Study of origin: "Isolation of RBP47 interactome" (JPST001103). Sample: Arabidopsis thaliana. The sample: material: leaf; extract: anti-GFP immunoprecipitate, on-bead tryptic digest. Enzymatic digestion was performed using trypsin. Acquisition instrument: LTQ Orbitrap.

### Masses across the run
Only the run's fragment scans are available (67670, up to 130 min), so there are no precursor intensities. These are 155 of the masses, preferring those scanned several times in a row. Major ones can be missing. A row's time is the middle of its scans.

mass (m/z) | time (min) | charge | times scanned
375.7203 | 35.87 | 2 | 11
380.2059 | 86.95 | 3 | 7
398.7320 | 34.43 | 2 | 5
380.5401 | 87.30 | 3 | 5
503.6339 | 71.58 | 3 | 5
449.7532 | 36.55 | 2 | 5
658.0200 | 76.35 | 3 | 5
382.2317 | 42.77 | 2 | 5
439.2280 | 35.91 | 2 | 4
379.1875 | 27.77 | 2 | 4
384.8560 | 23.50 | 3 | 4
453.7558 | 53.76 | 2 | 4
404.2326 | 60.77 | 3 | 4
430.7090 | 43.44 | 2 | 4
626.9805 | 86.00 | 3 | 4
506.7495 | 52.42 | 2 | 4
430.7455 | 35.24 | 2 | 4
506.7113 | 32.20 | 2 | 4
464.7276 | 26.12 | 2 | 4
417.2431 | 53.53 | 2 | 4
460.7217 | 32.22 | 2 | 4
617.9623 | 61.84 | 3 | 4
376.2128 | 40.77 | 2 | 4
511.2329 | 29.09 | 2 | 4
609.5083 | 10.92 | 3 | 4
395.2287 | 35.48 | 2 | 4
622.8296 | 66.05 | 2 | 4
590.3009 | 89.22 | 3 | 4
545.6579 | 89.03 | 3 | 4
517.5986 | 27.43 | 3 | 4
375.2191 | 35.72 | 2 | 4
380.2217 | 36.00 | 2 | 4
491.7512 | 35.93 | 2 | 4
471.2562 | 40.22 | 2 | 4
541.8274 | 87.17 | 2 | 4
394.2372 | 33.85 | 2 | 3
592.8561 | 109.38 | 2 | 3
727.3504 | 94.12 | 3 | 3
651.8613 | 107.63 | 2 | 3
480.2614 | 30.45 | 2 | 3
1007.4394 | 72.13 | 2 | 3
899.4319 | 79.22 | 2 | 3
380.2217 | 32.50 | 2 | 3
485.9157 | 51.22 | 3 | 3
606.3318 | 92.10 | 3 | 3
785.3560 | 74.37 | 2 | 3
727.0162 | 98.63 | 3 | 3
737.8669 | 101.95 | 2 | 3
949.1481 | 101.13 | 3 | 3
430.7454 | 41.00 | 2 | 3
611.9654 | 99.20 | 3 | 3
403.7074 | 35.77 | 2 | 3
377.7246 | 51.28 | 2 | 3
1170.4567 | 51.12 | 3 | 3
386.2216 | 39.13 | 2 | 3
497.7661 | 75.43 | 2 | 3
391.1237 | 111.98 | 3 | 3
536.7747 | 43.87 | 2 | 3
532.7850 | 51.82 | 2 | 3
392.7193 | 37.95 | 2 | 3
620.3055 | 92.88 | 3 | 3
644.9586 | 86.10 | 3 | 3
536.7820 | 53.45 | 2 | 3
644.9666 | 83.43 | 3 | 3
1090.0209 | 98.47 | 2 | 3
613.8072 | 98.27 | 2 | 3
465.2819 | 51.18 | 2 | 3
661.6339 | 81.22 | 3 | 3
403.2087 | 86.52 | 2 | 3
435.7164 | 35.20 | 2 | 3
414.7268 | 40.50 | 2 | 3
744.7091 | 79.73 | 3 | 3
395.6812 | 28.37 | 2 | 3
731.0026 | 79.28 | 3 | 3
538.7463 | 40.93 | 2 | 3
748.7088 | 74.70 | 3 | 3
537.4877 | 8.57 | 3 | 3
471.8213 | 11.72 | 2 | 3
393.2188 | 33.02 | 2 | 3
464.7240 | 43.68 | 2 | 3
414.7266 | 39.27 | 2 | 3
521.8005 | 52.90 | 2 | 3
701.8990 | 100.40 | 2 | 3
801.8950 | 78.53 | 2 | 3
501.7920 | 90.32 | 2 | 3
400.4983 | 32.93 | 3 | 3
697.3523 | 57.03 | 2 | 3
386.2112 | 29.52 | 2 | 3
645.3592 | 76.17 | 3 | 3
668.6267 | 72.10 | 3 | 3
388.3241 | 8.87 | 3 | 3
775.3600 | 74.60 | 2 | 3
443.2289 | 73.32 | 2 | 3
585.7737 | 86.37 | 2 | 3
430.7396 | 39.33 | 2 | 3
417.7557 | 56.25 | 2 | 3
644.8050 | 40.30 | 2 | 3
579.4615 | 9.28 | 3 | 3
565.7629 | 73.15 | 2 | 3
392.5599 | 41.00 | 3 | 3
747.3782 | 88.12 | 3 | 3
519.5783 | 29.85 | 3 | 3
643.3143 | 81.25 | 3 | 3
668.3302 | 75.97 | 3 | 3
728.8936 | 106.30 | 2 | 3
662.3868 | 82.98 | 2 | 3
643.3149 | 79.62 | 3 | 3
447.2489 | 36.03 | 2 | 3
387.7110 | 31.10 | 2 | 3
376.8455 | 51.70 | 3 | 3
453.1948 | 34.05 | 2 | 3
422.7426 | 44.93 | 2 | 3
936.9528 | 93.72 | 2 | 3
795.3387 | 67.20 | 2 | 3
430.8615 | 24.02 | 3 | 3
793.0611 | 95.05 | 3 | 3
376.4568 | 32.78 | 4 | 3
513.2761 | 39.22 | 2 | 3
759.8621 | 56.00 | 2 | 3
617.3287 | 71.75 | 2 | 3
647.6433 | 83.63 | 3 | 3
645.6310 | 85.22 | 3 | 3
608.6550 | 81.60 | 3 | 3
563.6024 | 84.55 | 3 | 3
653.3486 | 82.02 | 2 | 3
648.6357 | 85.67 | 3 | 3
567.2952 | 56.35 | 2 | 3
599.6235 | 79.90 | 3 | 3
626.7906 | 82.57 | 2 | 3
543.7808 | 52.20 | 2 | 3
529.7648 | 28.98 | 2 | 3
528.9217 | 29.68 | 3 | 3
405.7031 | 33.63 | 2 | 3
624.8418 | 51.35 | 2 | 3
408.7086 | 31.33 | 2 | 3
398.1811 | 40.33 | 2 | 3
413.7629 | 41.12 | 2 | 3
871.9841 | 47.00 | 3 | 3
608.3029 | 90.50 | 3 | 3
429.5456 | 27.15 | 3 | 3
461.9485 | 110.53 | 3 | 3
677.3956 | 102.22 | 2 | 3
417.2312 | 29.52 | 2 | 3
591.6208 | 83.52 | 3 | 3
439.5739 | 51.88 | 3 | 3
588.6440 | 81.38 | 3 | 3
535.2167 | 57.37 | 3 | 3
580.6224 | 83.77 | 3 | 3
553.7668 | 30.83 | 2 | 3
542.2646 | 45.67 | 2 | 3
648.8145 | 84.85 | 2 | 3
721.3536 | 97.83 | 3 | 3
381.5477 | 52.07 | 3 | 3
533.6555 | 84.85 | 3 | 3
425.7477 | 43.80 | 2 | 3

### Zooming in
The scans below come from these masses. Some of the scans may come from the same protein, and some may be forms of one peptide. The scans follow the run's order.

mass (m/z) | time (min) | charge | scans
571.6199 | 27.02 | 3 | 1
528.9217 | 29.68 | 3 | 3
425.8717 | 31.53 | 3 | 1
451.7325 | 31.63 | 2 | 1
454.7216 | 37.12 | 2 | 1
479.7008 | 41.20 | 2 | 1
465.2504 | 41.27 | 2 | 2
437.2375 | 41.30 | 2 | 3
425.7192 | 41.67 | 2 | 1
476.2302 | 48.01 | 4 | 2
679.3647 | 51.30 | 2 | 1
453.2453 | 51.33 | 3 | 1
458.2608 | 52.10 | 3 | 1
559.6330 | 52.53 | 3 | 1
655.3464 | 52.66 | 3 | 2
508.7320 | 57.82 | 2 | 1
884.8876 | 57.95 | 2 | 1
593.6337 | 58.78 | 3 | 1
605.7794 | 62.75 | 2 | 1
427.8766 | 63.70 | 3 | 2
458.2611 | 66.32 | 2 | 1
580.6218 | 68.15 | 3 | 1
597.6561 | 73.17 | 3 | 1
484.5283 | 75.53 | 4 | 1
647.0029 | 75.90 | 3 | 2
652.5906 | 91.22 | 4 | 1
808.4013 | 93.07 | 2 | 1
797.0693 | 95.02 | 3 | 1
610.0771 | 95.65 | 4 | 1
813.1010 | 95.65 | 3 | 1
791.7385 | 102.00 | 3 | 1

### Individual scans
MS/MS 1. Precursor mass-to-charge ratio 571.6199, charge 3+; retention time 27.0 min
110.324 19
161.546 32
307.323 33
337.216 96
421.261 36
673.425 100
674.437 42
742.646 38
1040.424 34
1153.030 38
What each peak is:
337.216	y6 2+
421.261	y8 2+
673.425	y6
1040.424	b10
Match: KHDDSSDSPAPVTTKK, 60%
From: H/ACA ribonucleoprotein complex subunit 4 (CBF5, Q9LD90), if the peptide is right

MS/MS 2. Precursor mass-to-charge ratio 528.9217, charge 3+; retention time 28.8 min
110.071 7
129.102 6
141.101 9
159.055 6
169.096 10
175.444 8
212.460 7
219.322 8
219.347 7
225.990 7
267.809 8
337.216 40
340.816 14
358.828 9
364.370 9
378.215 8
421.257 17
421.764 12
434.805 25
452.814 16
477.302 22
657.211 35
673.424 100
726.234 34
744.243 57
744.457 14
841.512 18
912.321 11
What each peak is:
110.071	Imm-H
129.102	y1-H2O
141.101	int PA-CO
169.096	int PA
337.216	y6 2+
421.257	y8 2+
477.302	y4
657.211	b6
673.424	y6
726.234	b7-H2O
744.243	b7
744.457	y7
841.512	y8
912.321	b9
Match: HDDSSDSPAPVTTKK, 90%
From: H/ACA ribonucleoprotein complex subunit 4 (CBF5, Q9LD90)

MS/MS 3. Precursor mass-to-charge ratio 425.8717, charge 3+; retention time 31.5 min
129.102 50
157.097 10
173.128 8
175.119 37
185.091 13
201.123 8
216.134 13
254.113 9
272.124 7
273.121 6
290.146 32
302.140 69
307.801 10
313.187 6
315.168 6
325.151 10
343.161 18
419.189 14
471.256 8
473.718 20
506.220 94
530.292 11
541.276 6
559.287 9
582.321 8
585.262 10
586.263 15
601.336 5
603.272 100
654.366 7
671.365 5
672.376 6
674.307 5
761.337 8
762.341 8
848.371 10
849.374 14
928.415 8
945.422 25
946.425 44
What each peak is:
129.102	y1-H2O
302.140	b5 2+
471.256	int DLKN
541.276	y5-H2O
559.287	y5
585.262	b5-H2O
586.263	b5-NH3
603.272	b5
928.415	b8
Match: MDDLKNPNSNK, 80%
From: Protein CLMP1 (CLMP1, O48802), if the peptide is right

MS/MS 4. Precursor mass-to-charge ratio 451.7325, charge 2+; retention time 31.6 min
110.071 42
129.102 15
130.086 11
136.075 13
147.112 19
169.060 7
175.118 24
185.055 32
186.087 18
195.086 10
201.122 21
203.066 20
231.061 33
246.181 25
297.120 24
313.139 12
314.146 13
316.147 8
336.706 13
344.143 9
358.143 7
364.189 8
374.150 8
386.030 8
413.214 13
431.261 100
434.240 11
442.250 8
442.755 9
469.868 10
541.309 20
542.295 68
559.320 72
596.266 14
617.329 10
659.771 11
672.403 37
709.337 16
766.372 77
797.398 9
What each peak is:
129.102	y1-H2O
130.086	y1-NH3
147.112	y1
186.087	int QG
203.066	a2
231.061	b2
246.181	y2
314.146	int QGQ
316.147	a3
336.706	y6 2+
344.143	b3
413.214	int QGQV
431.261	y4
542.295	y5-NH3
559.320	y5
672.403	y6
Match: DDIQGQVK, 99%
From: Proton pump-interactor 1 (PPI1, O23144)

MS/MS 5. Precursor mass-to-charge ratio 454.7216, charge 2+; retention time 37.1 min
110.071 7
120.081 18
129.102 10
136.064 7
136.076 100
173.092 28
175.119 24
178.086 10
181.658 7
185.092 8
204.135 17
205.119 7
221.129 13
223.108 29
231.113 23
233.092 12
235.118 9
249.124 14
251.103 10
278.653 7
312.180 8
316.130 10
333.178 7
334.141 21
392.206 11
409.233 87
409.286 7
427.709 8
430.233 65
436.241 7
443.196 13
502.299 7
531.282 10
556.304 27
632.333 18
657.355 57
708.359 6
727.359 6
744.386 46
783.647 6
What each peak is:
120.081	Imm-F
129.102	y1-H2O
204.135	y2
249.124	a2
333.178	y3
430.233	y4
531.282	y5
632.333	y6
Match: EFTTPEGK, 98%
From: Pre-mRNA-processing protein 40A (PRP40A, B6EUA9)
Apparently also in the isolation window: YSTFPHR (2+), giving y1 175.119, b2 251.103, y2 312.180, y3 409.233, y4 556.304, y5 657.355, y6 744.386

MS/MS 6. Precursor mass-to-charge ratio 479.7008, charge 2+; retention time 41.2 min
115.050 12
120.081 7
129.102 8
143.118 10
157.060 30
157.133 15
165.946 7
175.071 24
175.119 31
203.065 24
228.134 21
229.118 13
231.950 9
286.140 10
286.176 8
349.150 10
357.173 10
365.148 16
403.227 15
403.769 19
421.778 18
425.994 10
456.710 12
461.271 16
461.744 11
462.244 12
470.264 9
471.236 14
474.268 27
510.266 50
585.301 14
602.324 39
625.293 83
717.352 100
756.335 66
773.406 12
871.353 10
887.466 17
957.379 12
What each peak is:
120.081	Imm-F
175.071	a2
175.119	y1
203.065	b2
510.266	y4
625.293	y5
756.335	y6
871.353	y7
Match: SDMDSTFR, 99%
From: Trihelix transcription factor GTL1 (GTL1, Q9C882)

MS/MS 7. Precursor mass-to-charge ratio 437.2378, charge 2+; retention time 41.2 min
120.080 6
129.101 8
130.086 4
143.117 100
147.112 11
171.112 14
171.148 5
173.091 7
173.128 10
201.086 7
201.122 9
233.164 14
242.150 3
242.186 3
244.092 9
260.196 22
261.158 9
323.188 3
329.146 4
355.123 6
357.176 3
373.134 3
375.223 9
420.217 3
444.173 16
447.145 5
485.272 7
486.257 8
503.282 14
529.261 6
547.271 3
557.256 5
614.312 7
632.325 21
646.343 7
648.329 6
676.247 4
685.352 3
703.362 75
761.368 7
What each peak is:
129.101	y1-H2O
130.086	y1-NH3
143.117	a2
147.112	y1
171.112	b2
173.091	int AE-CO
201.086	int AE
242.150	b3
242.186	y2-H2O
244.092	int QD
260.196	y2
329.146	int AEQ
355.123	int EQD-H2O
357.176	int QDL
373.134	int EQD
375.223	y3
444.173	int AEQD
485.272	y4-H2O
486.257	y4-NH3
503.282	y4
614.312	y5-H2O
632.325	y5
685.352	y6-H2O
703.362	y6
Match: GLAEQDLK, 99%
From: protein-synthesizing GTPase (At1g04170, A0A384KBB6)

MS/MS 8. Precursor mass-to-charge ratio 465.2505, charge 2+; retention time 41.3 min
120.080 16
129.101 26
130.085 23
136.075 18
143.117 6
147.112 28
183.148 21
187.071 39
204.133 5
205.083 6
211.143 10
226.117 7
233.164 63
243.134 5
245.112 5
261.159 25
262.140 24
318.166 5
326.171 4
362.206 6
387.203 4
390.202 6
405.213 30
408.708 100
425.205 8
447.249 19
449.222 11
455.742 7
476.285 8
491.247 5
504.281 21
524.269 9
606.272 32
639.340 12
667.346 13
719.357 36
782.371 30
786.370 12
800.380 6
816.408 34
What each peak is:
129.101	y1-H2O
130.085	y1-NH3
147.112	y1
183.148	a2
204.133	y2
211.143	b2
326.171	int PLD
362.206	y4
408.708	y8 2+
491.247	y5
606.272	y6
719.357	y7
816.408	y8
Match: IPLDESAGK, 99%
From: Protein CLMP1 (CLMP1, O48802)

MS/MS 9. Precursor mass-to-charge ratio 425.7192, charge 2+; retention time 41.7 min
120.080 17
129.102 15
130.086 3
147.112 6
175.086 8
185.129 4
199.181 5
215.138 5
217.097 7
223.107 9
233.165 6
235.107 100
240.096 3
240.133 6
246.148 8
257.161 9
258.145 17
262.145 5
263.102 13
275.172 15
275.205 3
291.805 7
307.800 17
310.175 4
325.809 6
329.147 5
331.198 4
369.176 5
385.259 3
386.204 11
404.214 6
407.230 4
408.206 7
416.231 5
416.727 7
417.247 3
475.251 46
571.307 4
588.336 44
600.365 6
What each peak is:
120.080	Imm-F
129.102	y1-H2O
130.086	y1-NH3
147.112	y1
185.129	int IA
235.107	a2
257.161	y2-H2O
258.145	y2-NH3
263.102	b2
275.172	y2
329.147	int AEQ
386.204	y3-H2O
404.214	y3
475.251	y4
571.307	y5-NH3
588.336	y5
Match: DFIAEQK, 98%
From: Arginine-aspartate-rich RNA binding protein-like (LUC7RL, P94088)

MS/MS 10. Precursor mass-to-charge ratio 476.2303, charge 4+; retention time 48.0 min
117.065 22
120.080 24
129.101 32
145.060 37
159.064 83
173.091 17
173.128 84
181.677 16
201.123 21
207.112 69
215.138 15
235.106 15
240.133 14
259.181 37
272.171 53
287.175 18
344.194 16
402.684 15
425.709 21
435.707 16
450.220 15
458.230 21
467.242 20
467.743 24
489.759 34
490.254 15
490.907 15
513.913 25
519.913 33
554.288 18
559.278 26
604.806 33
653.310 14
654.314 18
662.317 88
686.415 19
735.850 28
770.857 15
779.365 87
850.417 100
What each peak is:
117.065	a2
120.080	Imm-F
145.060	b2
173.128	int SI-CO
201.123	int SI
207.112	int SF-CO
235.106	int SF
272.171	y2
425.709	y8 2+
458.230	y4
489.759	y9 2+
490.907	y13 3+
519.913	y14 3+
554.288	y10 2+
559.278	y5
604.806	y11 2+
653.310	y12-H2O 2+
662.317	y12 2+
735.850	y13 2+
770.857	y14-NH3 2+
779.365	y14 2+
850.417	y8
Match: SGSISFDTEKPGHTGEPR, 99%
From: hypothetical protein (AT9943_LOCUS16861, A0A7G2F177)

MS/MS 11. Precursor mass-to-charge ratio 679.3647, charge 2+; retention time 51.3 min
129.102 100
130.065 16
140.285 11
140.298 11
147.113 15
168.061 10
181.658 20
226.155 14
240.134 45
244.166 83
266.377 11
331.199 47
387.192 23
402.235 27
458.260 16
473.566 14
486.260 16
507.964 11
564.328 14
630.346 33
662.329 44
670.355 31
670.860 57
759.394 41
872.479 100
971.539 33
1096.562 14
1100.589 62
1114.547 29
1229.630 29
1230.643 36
What each peak is:
129.102	y1-H2O
147.113	y1
226.155	y2-H2O
240.134	b2-H2O
244.166	y2
331.199	y3
387.192	b3
402.235	y4
458.260	a4
486.260	b4
630.346	y6
670.355	prec-H2O 2+
670.860	prec-NH3 2+
759.394	y7
872.479	y8
971.539	y9
1096.562	b10-H2O
1100.589	y10
1114.547	b10
1229.630	y11
1230.643	y11 13C
Match: KEEVIEEVASPK, 99%
From: H/ACA ribonucleoprotein complex subunit 4 (CBF5, Q9LD90)

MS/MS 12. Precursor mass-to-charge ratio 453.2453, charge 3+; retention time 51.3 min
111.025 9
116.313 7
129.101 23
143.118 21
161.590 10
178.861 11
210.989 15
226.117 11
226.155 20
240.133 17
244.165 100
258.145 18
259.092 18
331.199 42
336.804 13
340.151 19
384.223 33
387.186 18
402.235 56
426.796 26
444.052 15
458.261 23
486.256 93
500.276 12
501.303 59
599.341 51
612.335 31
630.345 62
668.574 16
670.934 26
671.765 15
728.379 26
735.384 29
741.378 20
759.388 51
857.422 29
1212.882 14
The same neutral mass as scan 11, in a different charge state and at about the same time. Recurring here: scan 11's b3, b4, y2, y3, y4, y6 and y7.
What each peak is:
129.101	y1-H2O
226.155	y2-H2O
240.133	b2-H2O
244.165	y2
258.145	b2
259.092	int EE
331.199	y3
384.223	y4-H2O
387.186	b3
402.235	y4
458.261	a4
486.256	b4
501.303	y5
599.341	b5
612.335	y6-H2O
630.345	y6
728.379	b6
741.378	y7-H2O
759.388	y7
857.422	b7
Match: KEEVIEEVASPK, 99%
From: H/ACA ribonucleoprotein complex subunit 4 (CBF5, Q9LD90)

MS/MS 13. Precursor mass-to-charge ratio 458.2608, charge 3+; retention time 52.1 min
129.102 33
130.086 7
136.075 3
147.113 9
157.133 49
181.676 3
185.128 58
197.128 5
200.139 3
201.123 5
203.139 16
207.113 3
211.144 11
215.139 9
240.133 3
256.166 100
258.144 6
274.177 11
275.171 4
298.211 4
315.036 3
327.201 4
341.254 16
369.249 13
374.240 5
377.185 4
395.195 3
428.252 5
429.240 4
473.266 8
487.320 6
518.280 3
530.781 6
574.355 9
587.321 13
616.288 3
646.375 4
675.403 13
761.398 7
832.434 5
What each peak is:
129.102	y1-H2O
130.086	y1-NH3
147.113	y1
200.139	b2
258.144	y2-H2O
428.252	b4
473.266	y8 2+
518.280	y4
530.781	y9 2+
587.321	y10 2+
646.375	y5
761.398	y6
832.434	y7
Match: AKLDLADKELEK, 99%
From: Proton pump-interactor 1 (PPI1, O23144)

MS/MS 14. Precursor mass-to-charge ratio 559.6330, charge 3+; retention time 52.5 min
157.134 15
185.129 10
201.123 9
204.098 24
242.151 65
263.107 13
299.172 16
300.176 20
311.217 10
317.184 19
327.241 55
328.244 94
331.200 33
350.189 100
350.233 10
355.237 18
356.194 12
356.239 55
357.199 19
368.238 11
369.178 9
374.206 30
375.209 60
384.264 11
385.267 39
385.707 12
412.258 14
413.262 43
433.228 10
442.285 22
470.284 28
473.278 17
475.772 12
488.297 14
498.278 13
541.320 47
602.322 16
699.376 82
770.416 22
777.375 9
What each peak is:
331.200	y3
350.189	y7 2+
385.707	y8 2+
473.278	y5
602.322	y6
699.376	y7
770.416	y8
777.375	b7-NH3
Match: NPDEKPLIAPEAAPSK, 90%
From: Proton pump-interactor 1 (PPI1, O23144)

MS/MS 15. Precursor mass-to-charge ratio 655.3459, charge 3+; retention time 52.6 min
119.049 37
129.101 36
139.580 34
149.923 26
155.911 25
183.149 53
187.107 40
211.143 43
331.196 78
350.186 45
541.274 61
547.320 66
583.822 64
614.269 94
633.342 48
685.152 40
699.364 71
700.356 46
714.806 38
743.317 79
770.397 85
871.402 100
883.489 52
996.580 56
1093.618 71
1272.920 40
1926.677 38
Compared with scan 14, the neutral mass is about 287.14 Da heavier. Recurring here: that scan's y3, y7, y7 2+ and y8.
What each peak is:
129.101	y1-H2O
183.149	int PL-CO
211.143	int PL
331.196	y3
350.186	y7 2+
541.274	b9 2+
547.320	y11 2+
614.269	b5
633.342	b11 2+
699.364	y7
743.317	b6
770.397	y8
871.402	b7
883.489	y9
996.580	y10
1093.618	y11
Match: MRNPDEKPLIAPEAAPSK, 90%
From: Proton pump-interactor 1 (PPI1, O23144)

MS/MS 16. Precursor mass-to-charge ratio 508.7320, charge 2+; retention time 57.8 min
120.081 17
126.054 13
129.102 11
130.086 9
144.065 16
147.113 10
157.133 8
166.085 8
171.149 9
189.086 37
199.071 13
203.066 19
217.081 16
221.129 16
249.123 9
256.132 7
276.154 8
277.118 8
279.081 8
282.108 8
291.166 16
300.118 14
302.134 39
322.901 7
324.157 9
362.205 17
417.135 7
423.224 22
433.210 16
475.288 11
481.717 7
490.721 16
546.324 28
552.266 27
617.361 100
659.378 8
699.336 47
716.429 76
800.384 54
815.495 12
What each peak is:
120.081	Imm-F
129.102	y1-H2O
130.086	y1-NH3
147.113	y1
189.086	a2
199.071	b2-H2O
217.081	b2
276.154	y2
300.118	b3-H2O
423.224	y3
552.266	y4
699.336	y5
800.384	y6
Match: DTTFEFEK, 99%
From: Probable ribosome biogenesis protein RLP24 (RPL24C, O22165)
Apparently also in the isolation window: SDVVAAIASGK (2+), giving b2 203.066, y3 291.166, b3 302.134, y4 362.205, y5 475.288, y6 546.324, y7 617.361, y8 716.429, y9 815.495

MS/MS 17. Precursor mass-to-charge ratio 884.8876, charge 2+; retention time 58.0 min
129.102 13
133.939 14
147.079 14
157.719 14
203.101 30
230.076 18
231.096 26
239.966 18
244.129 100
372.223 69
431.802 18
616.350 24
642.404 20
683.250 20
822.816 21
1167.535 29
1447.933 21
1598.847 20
What each peak is:
147.079	y1
203.101	a2
230.076	int ND
231.096	b2
244.129	y2
372.223	y3
616.350	y5
1167.535	y10
Match: TENDAADTGDYMIKPQ, 90%
From: H/ACA ribonucleoprotein complex subunit 4 (CBF5, Q9LD90)

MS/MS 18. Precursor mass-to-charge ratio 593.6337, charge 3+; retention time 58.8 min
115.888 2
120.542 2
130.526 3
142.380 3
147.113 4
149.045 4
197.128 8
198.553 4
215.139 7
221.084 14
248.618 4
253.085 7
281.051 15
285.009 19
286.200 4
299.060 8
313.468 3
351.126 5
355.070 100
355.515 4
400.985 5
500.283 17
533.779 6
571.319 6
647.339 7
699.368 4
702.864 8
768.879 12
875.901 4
What each peak is:
147.113	y1
215.139	a2
500.283	y5
533.779	y10 2+
571.319	y6
647.339	y12 2+
699.368	y7
702.864	y13-NH3 2+
768.879	y14 2+
Match: ELDQNIHMVQAPGAQK, 90%
From: Probable ribosome biogenesis protein RLP24 (RPL24C, O22165)

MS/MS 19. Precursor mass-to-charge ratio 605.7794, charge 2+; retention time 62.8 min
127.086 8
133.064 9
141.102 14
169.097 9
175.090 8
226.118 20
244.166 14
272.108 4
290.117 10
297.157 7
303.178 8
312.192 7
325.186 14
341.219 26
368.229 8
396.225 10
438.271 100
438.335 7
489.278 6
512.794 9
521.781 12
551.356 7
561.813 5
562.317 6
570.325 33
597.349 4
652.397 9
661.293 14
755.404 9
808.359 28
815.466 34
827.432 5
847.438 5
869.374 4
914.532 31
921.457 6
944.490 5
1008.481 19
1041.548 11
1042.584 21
What each peak is:
175.090	a2
272.108	b3-H2O
290.117	b3
303.178	y2
661.293	y5
808.359	y6
921.457	y7
1008.481	y8
Match: AMSLFENDQR, 99%
From: Pre-mRNA-processing protein 40A (PRP40A, B6EUA9)
Apparently also in the isolation window: APQVYTIPPPK (2+), giving b2 169.097, y2 244.166, b3 297.157, y3 341.219, b4 396.225, y4 438.271, y5 551.356, y7 815.466, y8 914.532

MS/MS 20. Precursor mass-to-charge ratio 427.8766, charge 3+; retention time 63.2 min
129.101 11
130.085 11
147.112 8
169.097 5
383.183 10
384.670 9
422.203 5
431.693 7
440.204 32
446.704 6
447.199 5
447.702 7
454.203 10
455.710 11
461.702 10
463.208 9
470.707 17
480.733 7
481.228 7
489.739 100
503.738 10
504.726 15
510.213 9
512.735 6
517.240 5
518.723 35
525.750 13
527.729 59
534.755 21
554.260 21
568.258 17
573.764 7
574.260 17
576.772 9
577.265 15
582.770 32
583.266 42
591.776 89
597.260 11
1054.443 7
What each peak is:
461.702	y7-H2O 2+
470.707	y7 2+
568.258	y9-NH3 2+
576.772	y9 2+
577.265	y4-H2O
Match: QLVEESQEYR picked at isotope +1, 30% or KEM(+15.99)EASRASEK, 10%
The fragments do not clearly separate these candidates.
From: Pre-mRNA-processing protein 40A (PRP40A, B6EUA9), if the peptide is right

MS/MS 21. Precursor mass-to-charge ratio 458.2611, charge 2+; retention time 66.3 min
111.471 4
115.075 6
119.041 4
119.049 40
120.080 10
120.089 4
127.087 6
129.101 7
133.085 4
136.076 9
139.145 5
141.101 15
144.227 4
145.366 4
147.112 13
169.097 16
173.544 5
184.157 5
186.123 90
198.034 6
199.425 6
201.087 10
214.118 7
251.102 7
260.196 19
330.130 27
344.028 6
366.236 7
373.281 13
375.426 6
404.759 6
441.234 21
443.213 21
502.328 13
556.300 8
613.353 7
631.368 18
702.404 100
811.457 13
What each peak is:
129.101	y1-H2O
147.112	y1
186.123	a2
201.087	int AE
214.118	b2
260.196	y2
330.130	int AEE
373.281	y3
443.213	int AEEL
502.328	y4
613.353	y5-H2O
631.368	y5
702.404	y6
Match: NVAEELLK, 99%
From: DEAD-box ATP-dependent RNA helicase 51 (RH51, Q9LIH9)

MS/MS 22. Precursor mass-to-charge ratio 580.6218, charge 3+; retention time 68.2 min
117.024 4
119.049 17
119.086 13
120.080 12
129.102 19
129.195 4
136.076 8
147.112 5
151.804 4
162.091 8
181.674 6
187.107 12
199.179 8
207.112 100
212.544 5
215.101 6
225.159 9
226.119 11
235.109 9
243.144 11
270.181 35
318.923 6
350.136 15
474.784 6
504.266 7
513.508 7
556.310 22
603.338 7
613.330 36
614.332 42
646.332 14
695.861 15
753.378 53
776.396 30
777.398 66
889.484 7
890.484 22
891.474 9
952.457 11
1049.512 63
What each peak is:
120.080	Imm-F
129.102	y1-H2O
136.076	Imm-Y
147.112	y1
187.107	int DV-CO
207.112	a2
215.101	int DV
235.109	b2
243.144	int NK
350.136	b3
504.266	y4
603.338	y5
646.332	y11 2+
695.861	y12 2+
753.378	y13 2+
952.457	y8
1049.512	y9
Match: SFDVNKPGYEVDEIK, 99%
From: protein-synthesizing GTPase (At1g04170, A0A384KBB6)

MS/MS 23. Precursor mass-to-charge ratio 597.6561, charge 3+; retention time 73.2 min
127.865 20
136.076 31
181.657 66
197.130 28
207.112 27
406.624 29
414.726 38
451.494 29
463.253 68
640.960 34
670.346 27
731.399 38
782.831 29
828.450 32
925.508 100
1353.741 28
What each peak is:
197.130	int PV
414.726	y8 2+
463.253	y9 2+
670.346	b6
731.399	y7
828.450	y8
925.508	y9
Match: LAQEVEPVPPPSLSAEK, 90%
From: Arginine-aspartate-rich RNA binding protein-like (LUC7RL, P94088)

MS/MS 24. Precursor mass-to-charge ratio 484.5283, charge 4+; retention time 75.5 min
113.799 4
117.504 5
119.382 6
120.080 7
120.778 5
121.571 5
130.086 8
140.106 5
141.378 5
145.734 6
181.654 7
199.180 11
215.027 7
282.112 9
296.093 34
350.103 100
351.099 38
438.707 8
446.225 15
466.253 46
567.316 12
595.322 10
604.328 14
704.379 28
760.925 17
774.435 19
What each peak is:
130.086	y1-NH3
199.180	a2
446.225	y4
595.322	y11-H2O 2+
604.328	y11 2+
704.379	y13 2+
760.925	y14 2+
Match: LISTLSIPRPDAPKPSDK, 60%
From: WD repeat-containing protein VIP3 (VIP3, Q9SZQ5), if the peptide is right

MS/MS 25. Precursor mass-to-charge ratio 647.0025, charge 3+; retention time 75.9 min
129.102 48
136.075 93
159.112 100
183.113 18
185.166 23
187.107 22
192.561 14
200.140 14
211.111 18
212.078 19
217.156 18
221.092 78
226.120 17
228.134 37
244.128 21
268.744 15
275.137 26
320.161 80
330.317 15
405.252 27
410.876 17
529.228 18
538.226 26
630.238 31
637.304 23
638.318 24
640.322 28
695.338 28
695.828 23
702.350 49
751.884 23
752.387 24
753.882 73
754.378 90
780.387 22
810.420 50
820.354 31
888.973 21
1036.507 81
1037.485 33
What each peak is:
136.075	Imm-Y
200.140	int IN-CO
217.156	y2
221.092	b2
228.134	int IN
244.128	int DK
320.161	b3
538.226	int PSSHE
640.322	y12 2+
753.882	y14 2+
754.378	y7
810.420	y15 2+
1036.507	y10
Match: YGVINLDKPANPSSHEVV, 90%
From: H/ACA ribonucleoprotein complex subunit 4 (CBF5, Q9LD90)

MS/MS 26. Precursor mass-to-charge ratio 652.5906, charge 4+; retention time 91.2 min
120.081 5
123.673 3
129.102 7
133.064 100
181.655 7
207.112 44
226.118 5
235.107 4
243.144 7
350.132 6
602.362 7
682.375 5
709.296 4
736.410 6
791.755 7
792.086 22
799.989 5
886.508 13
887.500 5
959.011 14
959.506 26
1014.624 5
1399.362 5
What each peak is:
120.081	Imm-F
207.112	a2
235.107	b2
243.144	int KGG
350.132	b3
602.362	y6
682.375	y20 3+
791.755	y23 3+
886.508	y10
959.011	y19 2+
959.506	y19 2+ 13C
Match: SFDVNKPGYEVDEIKGGVAGGSILR, 90%
From: protein-synthesizing GTPase (At1g04170, A0A384KBB6)

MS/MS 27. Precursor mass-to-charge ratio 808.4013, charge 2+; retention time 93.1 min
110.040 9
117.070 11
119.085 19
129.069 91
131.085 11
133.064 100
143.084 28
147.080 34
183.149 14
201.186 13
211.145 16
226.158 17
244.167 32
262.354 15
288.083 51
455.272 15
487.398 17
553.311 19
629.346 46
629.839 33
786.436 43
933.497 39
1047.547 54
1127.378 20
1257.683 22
What each peak is:
244.167	y2
288.083	b3
629.346	y12 2+
786.436	y8
933.497	y9
1047.547	y10
1257.683	y12
Match: GDDAPINFGSVGELPK, 90%
From: Proton pump-interactor 1 (PPI1, O23144)

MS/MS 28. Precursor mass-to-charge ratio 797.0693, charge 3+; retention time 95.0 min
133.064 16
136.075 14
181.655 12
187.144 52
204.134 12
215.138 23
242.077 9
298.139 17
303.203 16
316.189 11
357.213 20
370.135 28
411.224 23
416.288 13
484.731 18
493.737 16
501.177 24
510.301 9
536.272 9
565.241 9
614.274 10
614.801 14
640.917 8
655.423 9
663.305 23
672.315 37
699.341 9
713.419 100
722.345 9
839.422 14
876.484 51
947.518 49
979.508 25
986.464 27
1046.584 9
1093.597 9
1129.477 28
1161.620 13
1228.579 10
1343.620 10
What each peak is:
136.075	Imm-Y
187.144	a2
204.134	y2
215.138	b2
298.139	int PAE
303.203	y3
316.189	b3
357.213	y7 2+
411.224	int PAEI
416.288	y4
484.731	b9-H2O 2+
493.737	b9 2+
614.801	b11 2+
663.305	b12-H2O 2+
672.315	b12 2+
713.419	y7
839.422	b8
876.484	y8
947.518	y9
986.464	b9
1046.584	y10
1161.620	y11
1228.579	b11
1343.620	b12
Match: TLTSVHEAM(+15.99)LEDVAYPAEIVGK, 99%
From: Small ribosomal subunit protein eS7y (RPS7B, Q9M885)

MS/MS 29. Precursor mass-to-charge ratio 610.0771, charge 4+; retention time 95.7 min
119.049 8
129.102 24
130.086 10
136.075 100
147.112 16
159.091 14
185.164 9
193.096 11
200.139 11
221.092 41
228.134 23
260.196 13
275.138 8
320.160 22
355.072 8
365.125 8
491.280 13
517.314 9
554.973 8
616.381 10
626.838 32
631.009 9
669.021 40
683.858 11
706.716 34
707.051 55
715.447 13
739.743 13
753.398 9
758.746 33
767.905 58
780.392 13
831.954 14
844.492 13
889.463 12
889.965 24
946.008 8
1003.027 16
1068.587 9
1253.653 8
Compared with scan 25, the neutral mass is about 498.29 Da heavier. The peaks in common include scan 25's b2 and b3. Shifted by that mass, divided by the ion's charge: that scan's y2 to 715.447 (y6 here), y12 2+ to 889.463 (y16 2+ here), y14 2+ to 1003.027 (y18 2+ here).
What each peak is:
129.102	y1-H2O
130.086	y1-NH3
136.075	Imm-Y
147.112	y1
159.091	Imm-W
193.096	a2
200.139	int IN-CO
221.092	b2
228.134	int IN
260.196	y2
320.160	b3
491.280	y8 2+
517.314	y4
554.973	y15 3+
616.381	y5
626.838	y11 2+
631.009	y17 3+
669.021	y18 3+
683.858	y12 2+
706.716	y19 3+
707.051	y19 3+ 13C
715.447	y6
739.743	y20 3+
758.746	y21 3+
767.905	y14 2+
831.954	y15 2+
844.492	y7
889.463	y16 2+
889.965	y16 2+ 13C
946.008	y17 2+
1003.027	y18 2+
1068.587	y9
Match: YGVINLDKPANPSSHEVVAWIK, 99%
From: H/ACA ribonucleoprotein complex subunit 4 (CBF5, Q9LD90)

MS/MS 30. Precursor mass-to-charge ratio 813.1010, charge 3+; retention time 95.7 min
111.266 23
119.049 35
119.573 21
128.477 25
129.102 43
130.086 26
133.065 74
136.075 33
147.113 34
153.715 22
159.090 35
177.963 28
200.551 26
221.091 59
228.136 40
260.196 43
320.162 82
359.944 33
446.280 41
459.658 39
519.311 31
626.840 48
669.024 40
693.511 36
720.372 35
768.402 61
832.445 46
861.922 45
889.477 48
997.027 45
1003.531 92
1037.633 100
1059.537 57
Same neutral mass as scan 29, in a different charge state and at about the same time. The peaks in common include scan 29's b2, b3, y1, y2, y11 2+ and y16 2+.
What each peak is:
129.102	y1-H2O
130.086	y1-NH3
136.075	Imm-Y
147.113	y1
159.090	Imm-W
221.091	b2
260.196	y2
320.162	b3
446.280	y3
626.840	y11 2+
720.372	b14-NH3 2+
861.922	b16 2+
889.477	y16 2+
Match: YGVINLDKPANPSSHEVVAWIK, 90%
From: H/ACA ribonucleoprotein complex subunit 4 (CBF5, Q9LD90)

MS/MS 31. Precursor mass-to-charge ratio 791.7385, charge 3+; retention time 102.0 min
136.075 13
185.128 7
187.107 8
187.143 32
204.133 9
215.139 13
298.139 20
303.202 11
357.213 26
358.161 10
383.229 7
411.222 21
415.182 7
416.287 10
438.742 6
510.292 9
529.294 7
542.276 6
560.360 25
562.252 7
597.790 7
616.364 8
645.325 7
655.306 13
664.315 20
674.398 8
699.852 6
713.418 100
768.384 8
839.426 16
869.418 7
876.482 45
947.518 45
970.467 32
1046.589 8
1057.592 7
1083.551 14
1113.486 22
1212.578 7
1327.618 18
Against scan 28, the neutral mass is about 15.99 Da lighter. Shared peaks include scan 28's y2, y3, y4, y7, y7 2+, y8, y9 and y10. Moved by the same mass, divided by the ion's charge: that scan's b9 to 970.467, b11 to 1212.578, b12 to 1327.618, b12 2+ to 664.315.
What each peak is:
136.075	Imm-Y
187.107	y2-NH3
187.143	a2
204.133	y2
215.139	b2
298.139	int PAE
303.202	y3
357.213	y7 2+
358.161	int LED
411.222	int PAEI
415.182	int EDVA
416.287	y4
438.742	y8 2+
510.292	int PAEIV
542.276	b10 2+
597.790	b11-H2O 2+
616.364	y6
655.306	b12-H2O 2+
664.315	b12 2+
713.418	y7
768.384	b7
839.426	b8
876.482	y8
947.518	y9
970.467	b9
1046.589	y10
1083.551	b10
1212.578	b11
1327.618	b12
Match: TLTSVHEAMLEDVAYPAEIVGK, 99%
From: Small ribosomal subunit protein eS7y (RPS7B, Q9M885)

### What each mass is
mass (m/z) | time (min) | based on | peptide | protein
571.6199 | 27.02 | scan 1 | KHDDSSDSPAPVTTKK (uncertain) | CBF5, if the peptide is right
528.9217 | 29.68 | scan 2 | HDDSSDSPAPVTTKK | CBF5
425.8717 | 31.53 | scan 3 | MDDLKNPNSNK (uncertain) | CLMP1, if the peptide is right
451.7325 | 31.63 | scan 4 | DDIQGQVK | PPI1
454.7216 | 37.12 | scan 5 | EFTTPEGK | PRP40A
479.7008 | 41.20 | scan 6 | SDMDSTFR | GTL1
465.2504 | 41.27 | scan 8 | IPLDESAGK | CLMP1
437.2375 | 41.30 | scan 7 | GLAEQDLK | protein-synthesizing GTPase (A0A384KBB6)
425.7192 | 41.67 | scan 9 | DFIAEQK | LUC7RL
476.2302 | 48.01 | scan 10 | SGSISFDTEKPGHTGEPR | hypothetical protein (A0A7G2F177)
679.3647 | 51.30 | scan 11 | KEEVIEEVASPK | CBF5
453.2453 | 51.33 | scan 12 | KEEVIEEVASPK | CBF5
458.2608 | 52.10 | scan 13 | AKLDLADKELEK | PPI1
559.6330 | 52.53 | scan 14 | NPDEKPLIAPEAAPSK | PPI1
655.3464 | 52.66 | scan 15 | MRNPDEKPLIAPEAAPSK | PPI1
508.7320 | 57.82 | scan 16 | DTTFEFEK | RPL24C
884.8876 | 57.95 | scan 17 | TENDAADTGDYMIKPQ | CBF5
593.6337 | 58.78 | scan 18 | ELDQNIHMVQAPGAQK | RPL24C
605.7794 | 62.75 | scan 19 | AMSLFENDQR | PRP40A
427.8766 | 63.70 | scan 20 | QLVEESQEYR picked at isotope +1 (only a guess) | PRP40A, if the peptide is right
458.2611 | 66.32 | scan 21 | NVAEELLK | RH51
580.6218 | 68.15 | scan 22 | SFDVNKPGYEVDEIK | protein-synthesizing GTPase (A0A384KBB6)
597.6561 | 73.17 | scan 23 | LAQEVEPVPPPSLSAEK | LUC7RL
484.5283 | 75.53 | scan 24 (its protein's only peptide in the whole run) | LISTLSIPRPDAPKPSDK (uncertain) | VIP3, if the peptide is right (rests on one peptide)
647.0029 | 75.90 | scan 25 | YGVINLDKPANPSSHEVV | CBF5
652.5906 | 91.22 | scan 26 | SFDVNKPGYEVDEIKGGVAGGSILR | protein-synthesizing GTPase (A0A384KBB6)
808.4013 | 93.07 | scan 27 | GDDAPINFGSVGELPK | PPI1
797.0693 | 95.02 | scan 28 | TLTSVHEAM(+15.99)LEDVAYPAEIVGK | RPS7B
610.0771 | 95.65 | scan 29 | YGVINLDKPANPSSHEVVAWIK | CBF5
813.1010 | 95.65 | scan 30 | YGVINLDKPANPSSHEVVAWIK | CBF5
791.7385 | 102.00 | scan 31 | TLTSVHEAMLEDVAYPAEIVGK | RPS7B

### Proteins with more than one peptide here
- Scans 2, 11, 12, 17, 25, 29 and 30: 5 peptides of H/ACA ribonucleoprotein complex subunit 4 (CBF5, Q9LD90). These scans cover residues 17-32, 80-101, 444-458 and 506-517 of its 565 residues. Scan 1 may belong here too.
- Scans 4, 13, 14, 15 and 27: 5 peptides of Proton pump-interactor 1 (PPI1, O23144). These scans cover residues 33-48, 94-105, 238-245 and 380-397 of its 612 residues.
- Scans 5 and 19: 2 peptides of Pre-mRNA-processing protein 40A (PRP40A, B6EUA9). These scans cover residues 233-240 and 497-506 of its 958 residues. Scan 20 may belong here too.
- Scans 7, 22 and 26: 3 peptides of protein-synthesizing GTPase (At1g04170, A0A384KBB6). These scans cover residues 6-13 and 254-278 of its 465 residues.
- Scans 9 and 23: 2 peptides of Arginine-aspartate-rich RNA binding protein-like (LUC7RL, P94088). These scans cover residues 111-127 and 227-233 of its 334 residues.
- Scans 16 and 18: 2 peptides of Probable ribosome biogenesis protein RLP24 (RPL24C, O22165). These scans cover residues 66-73 and 126-141 of its 159 residues.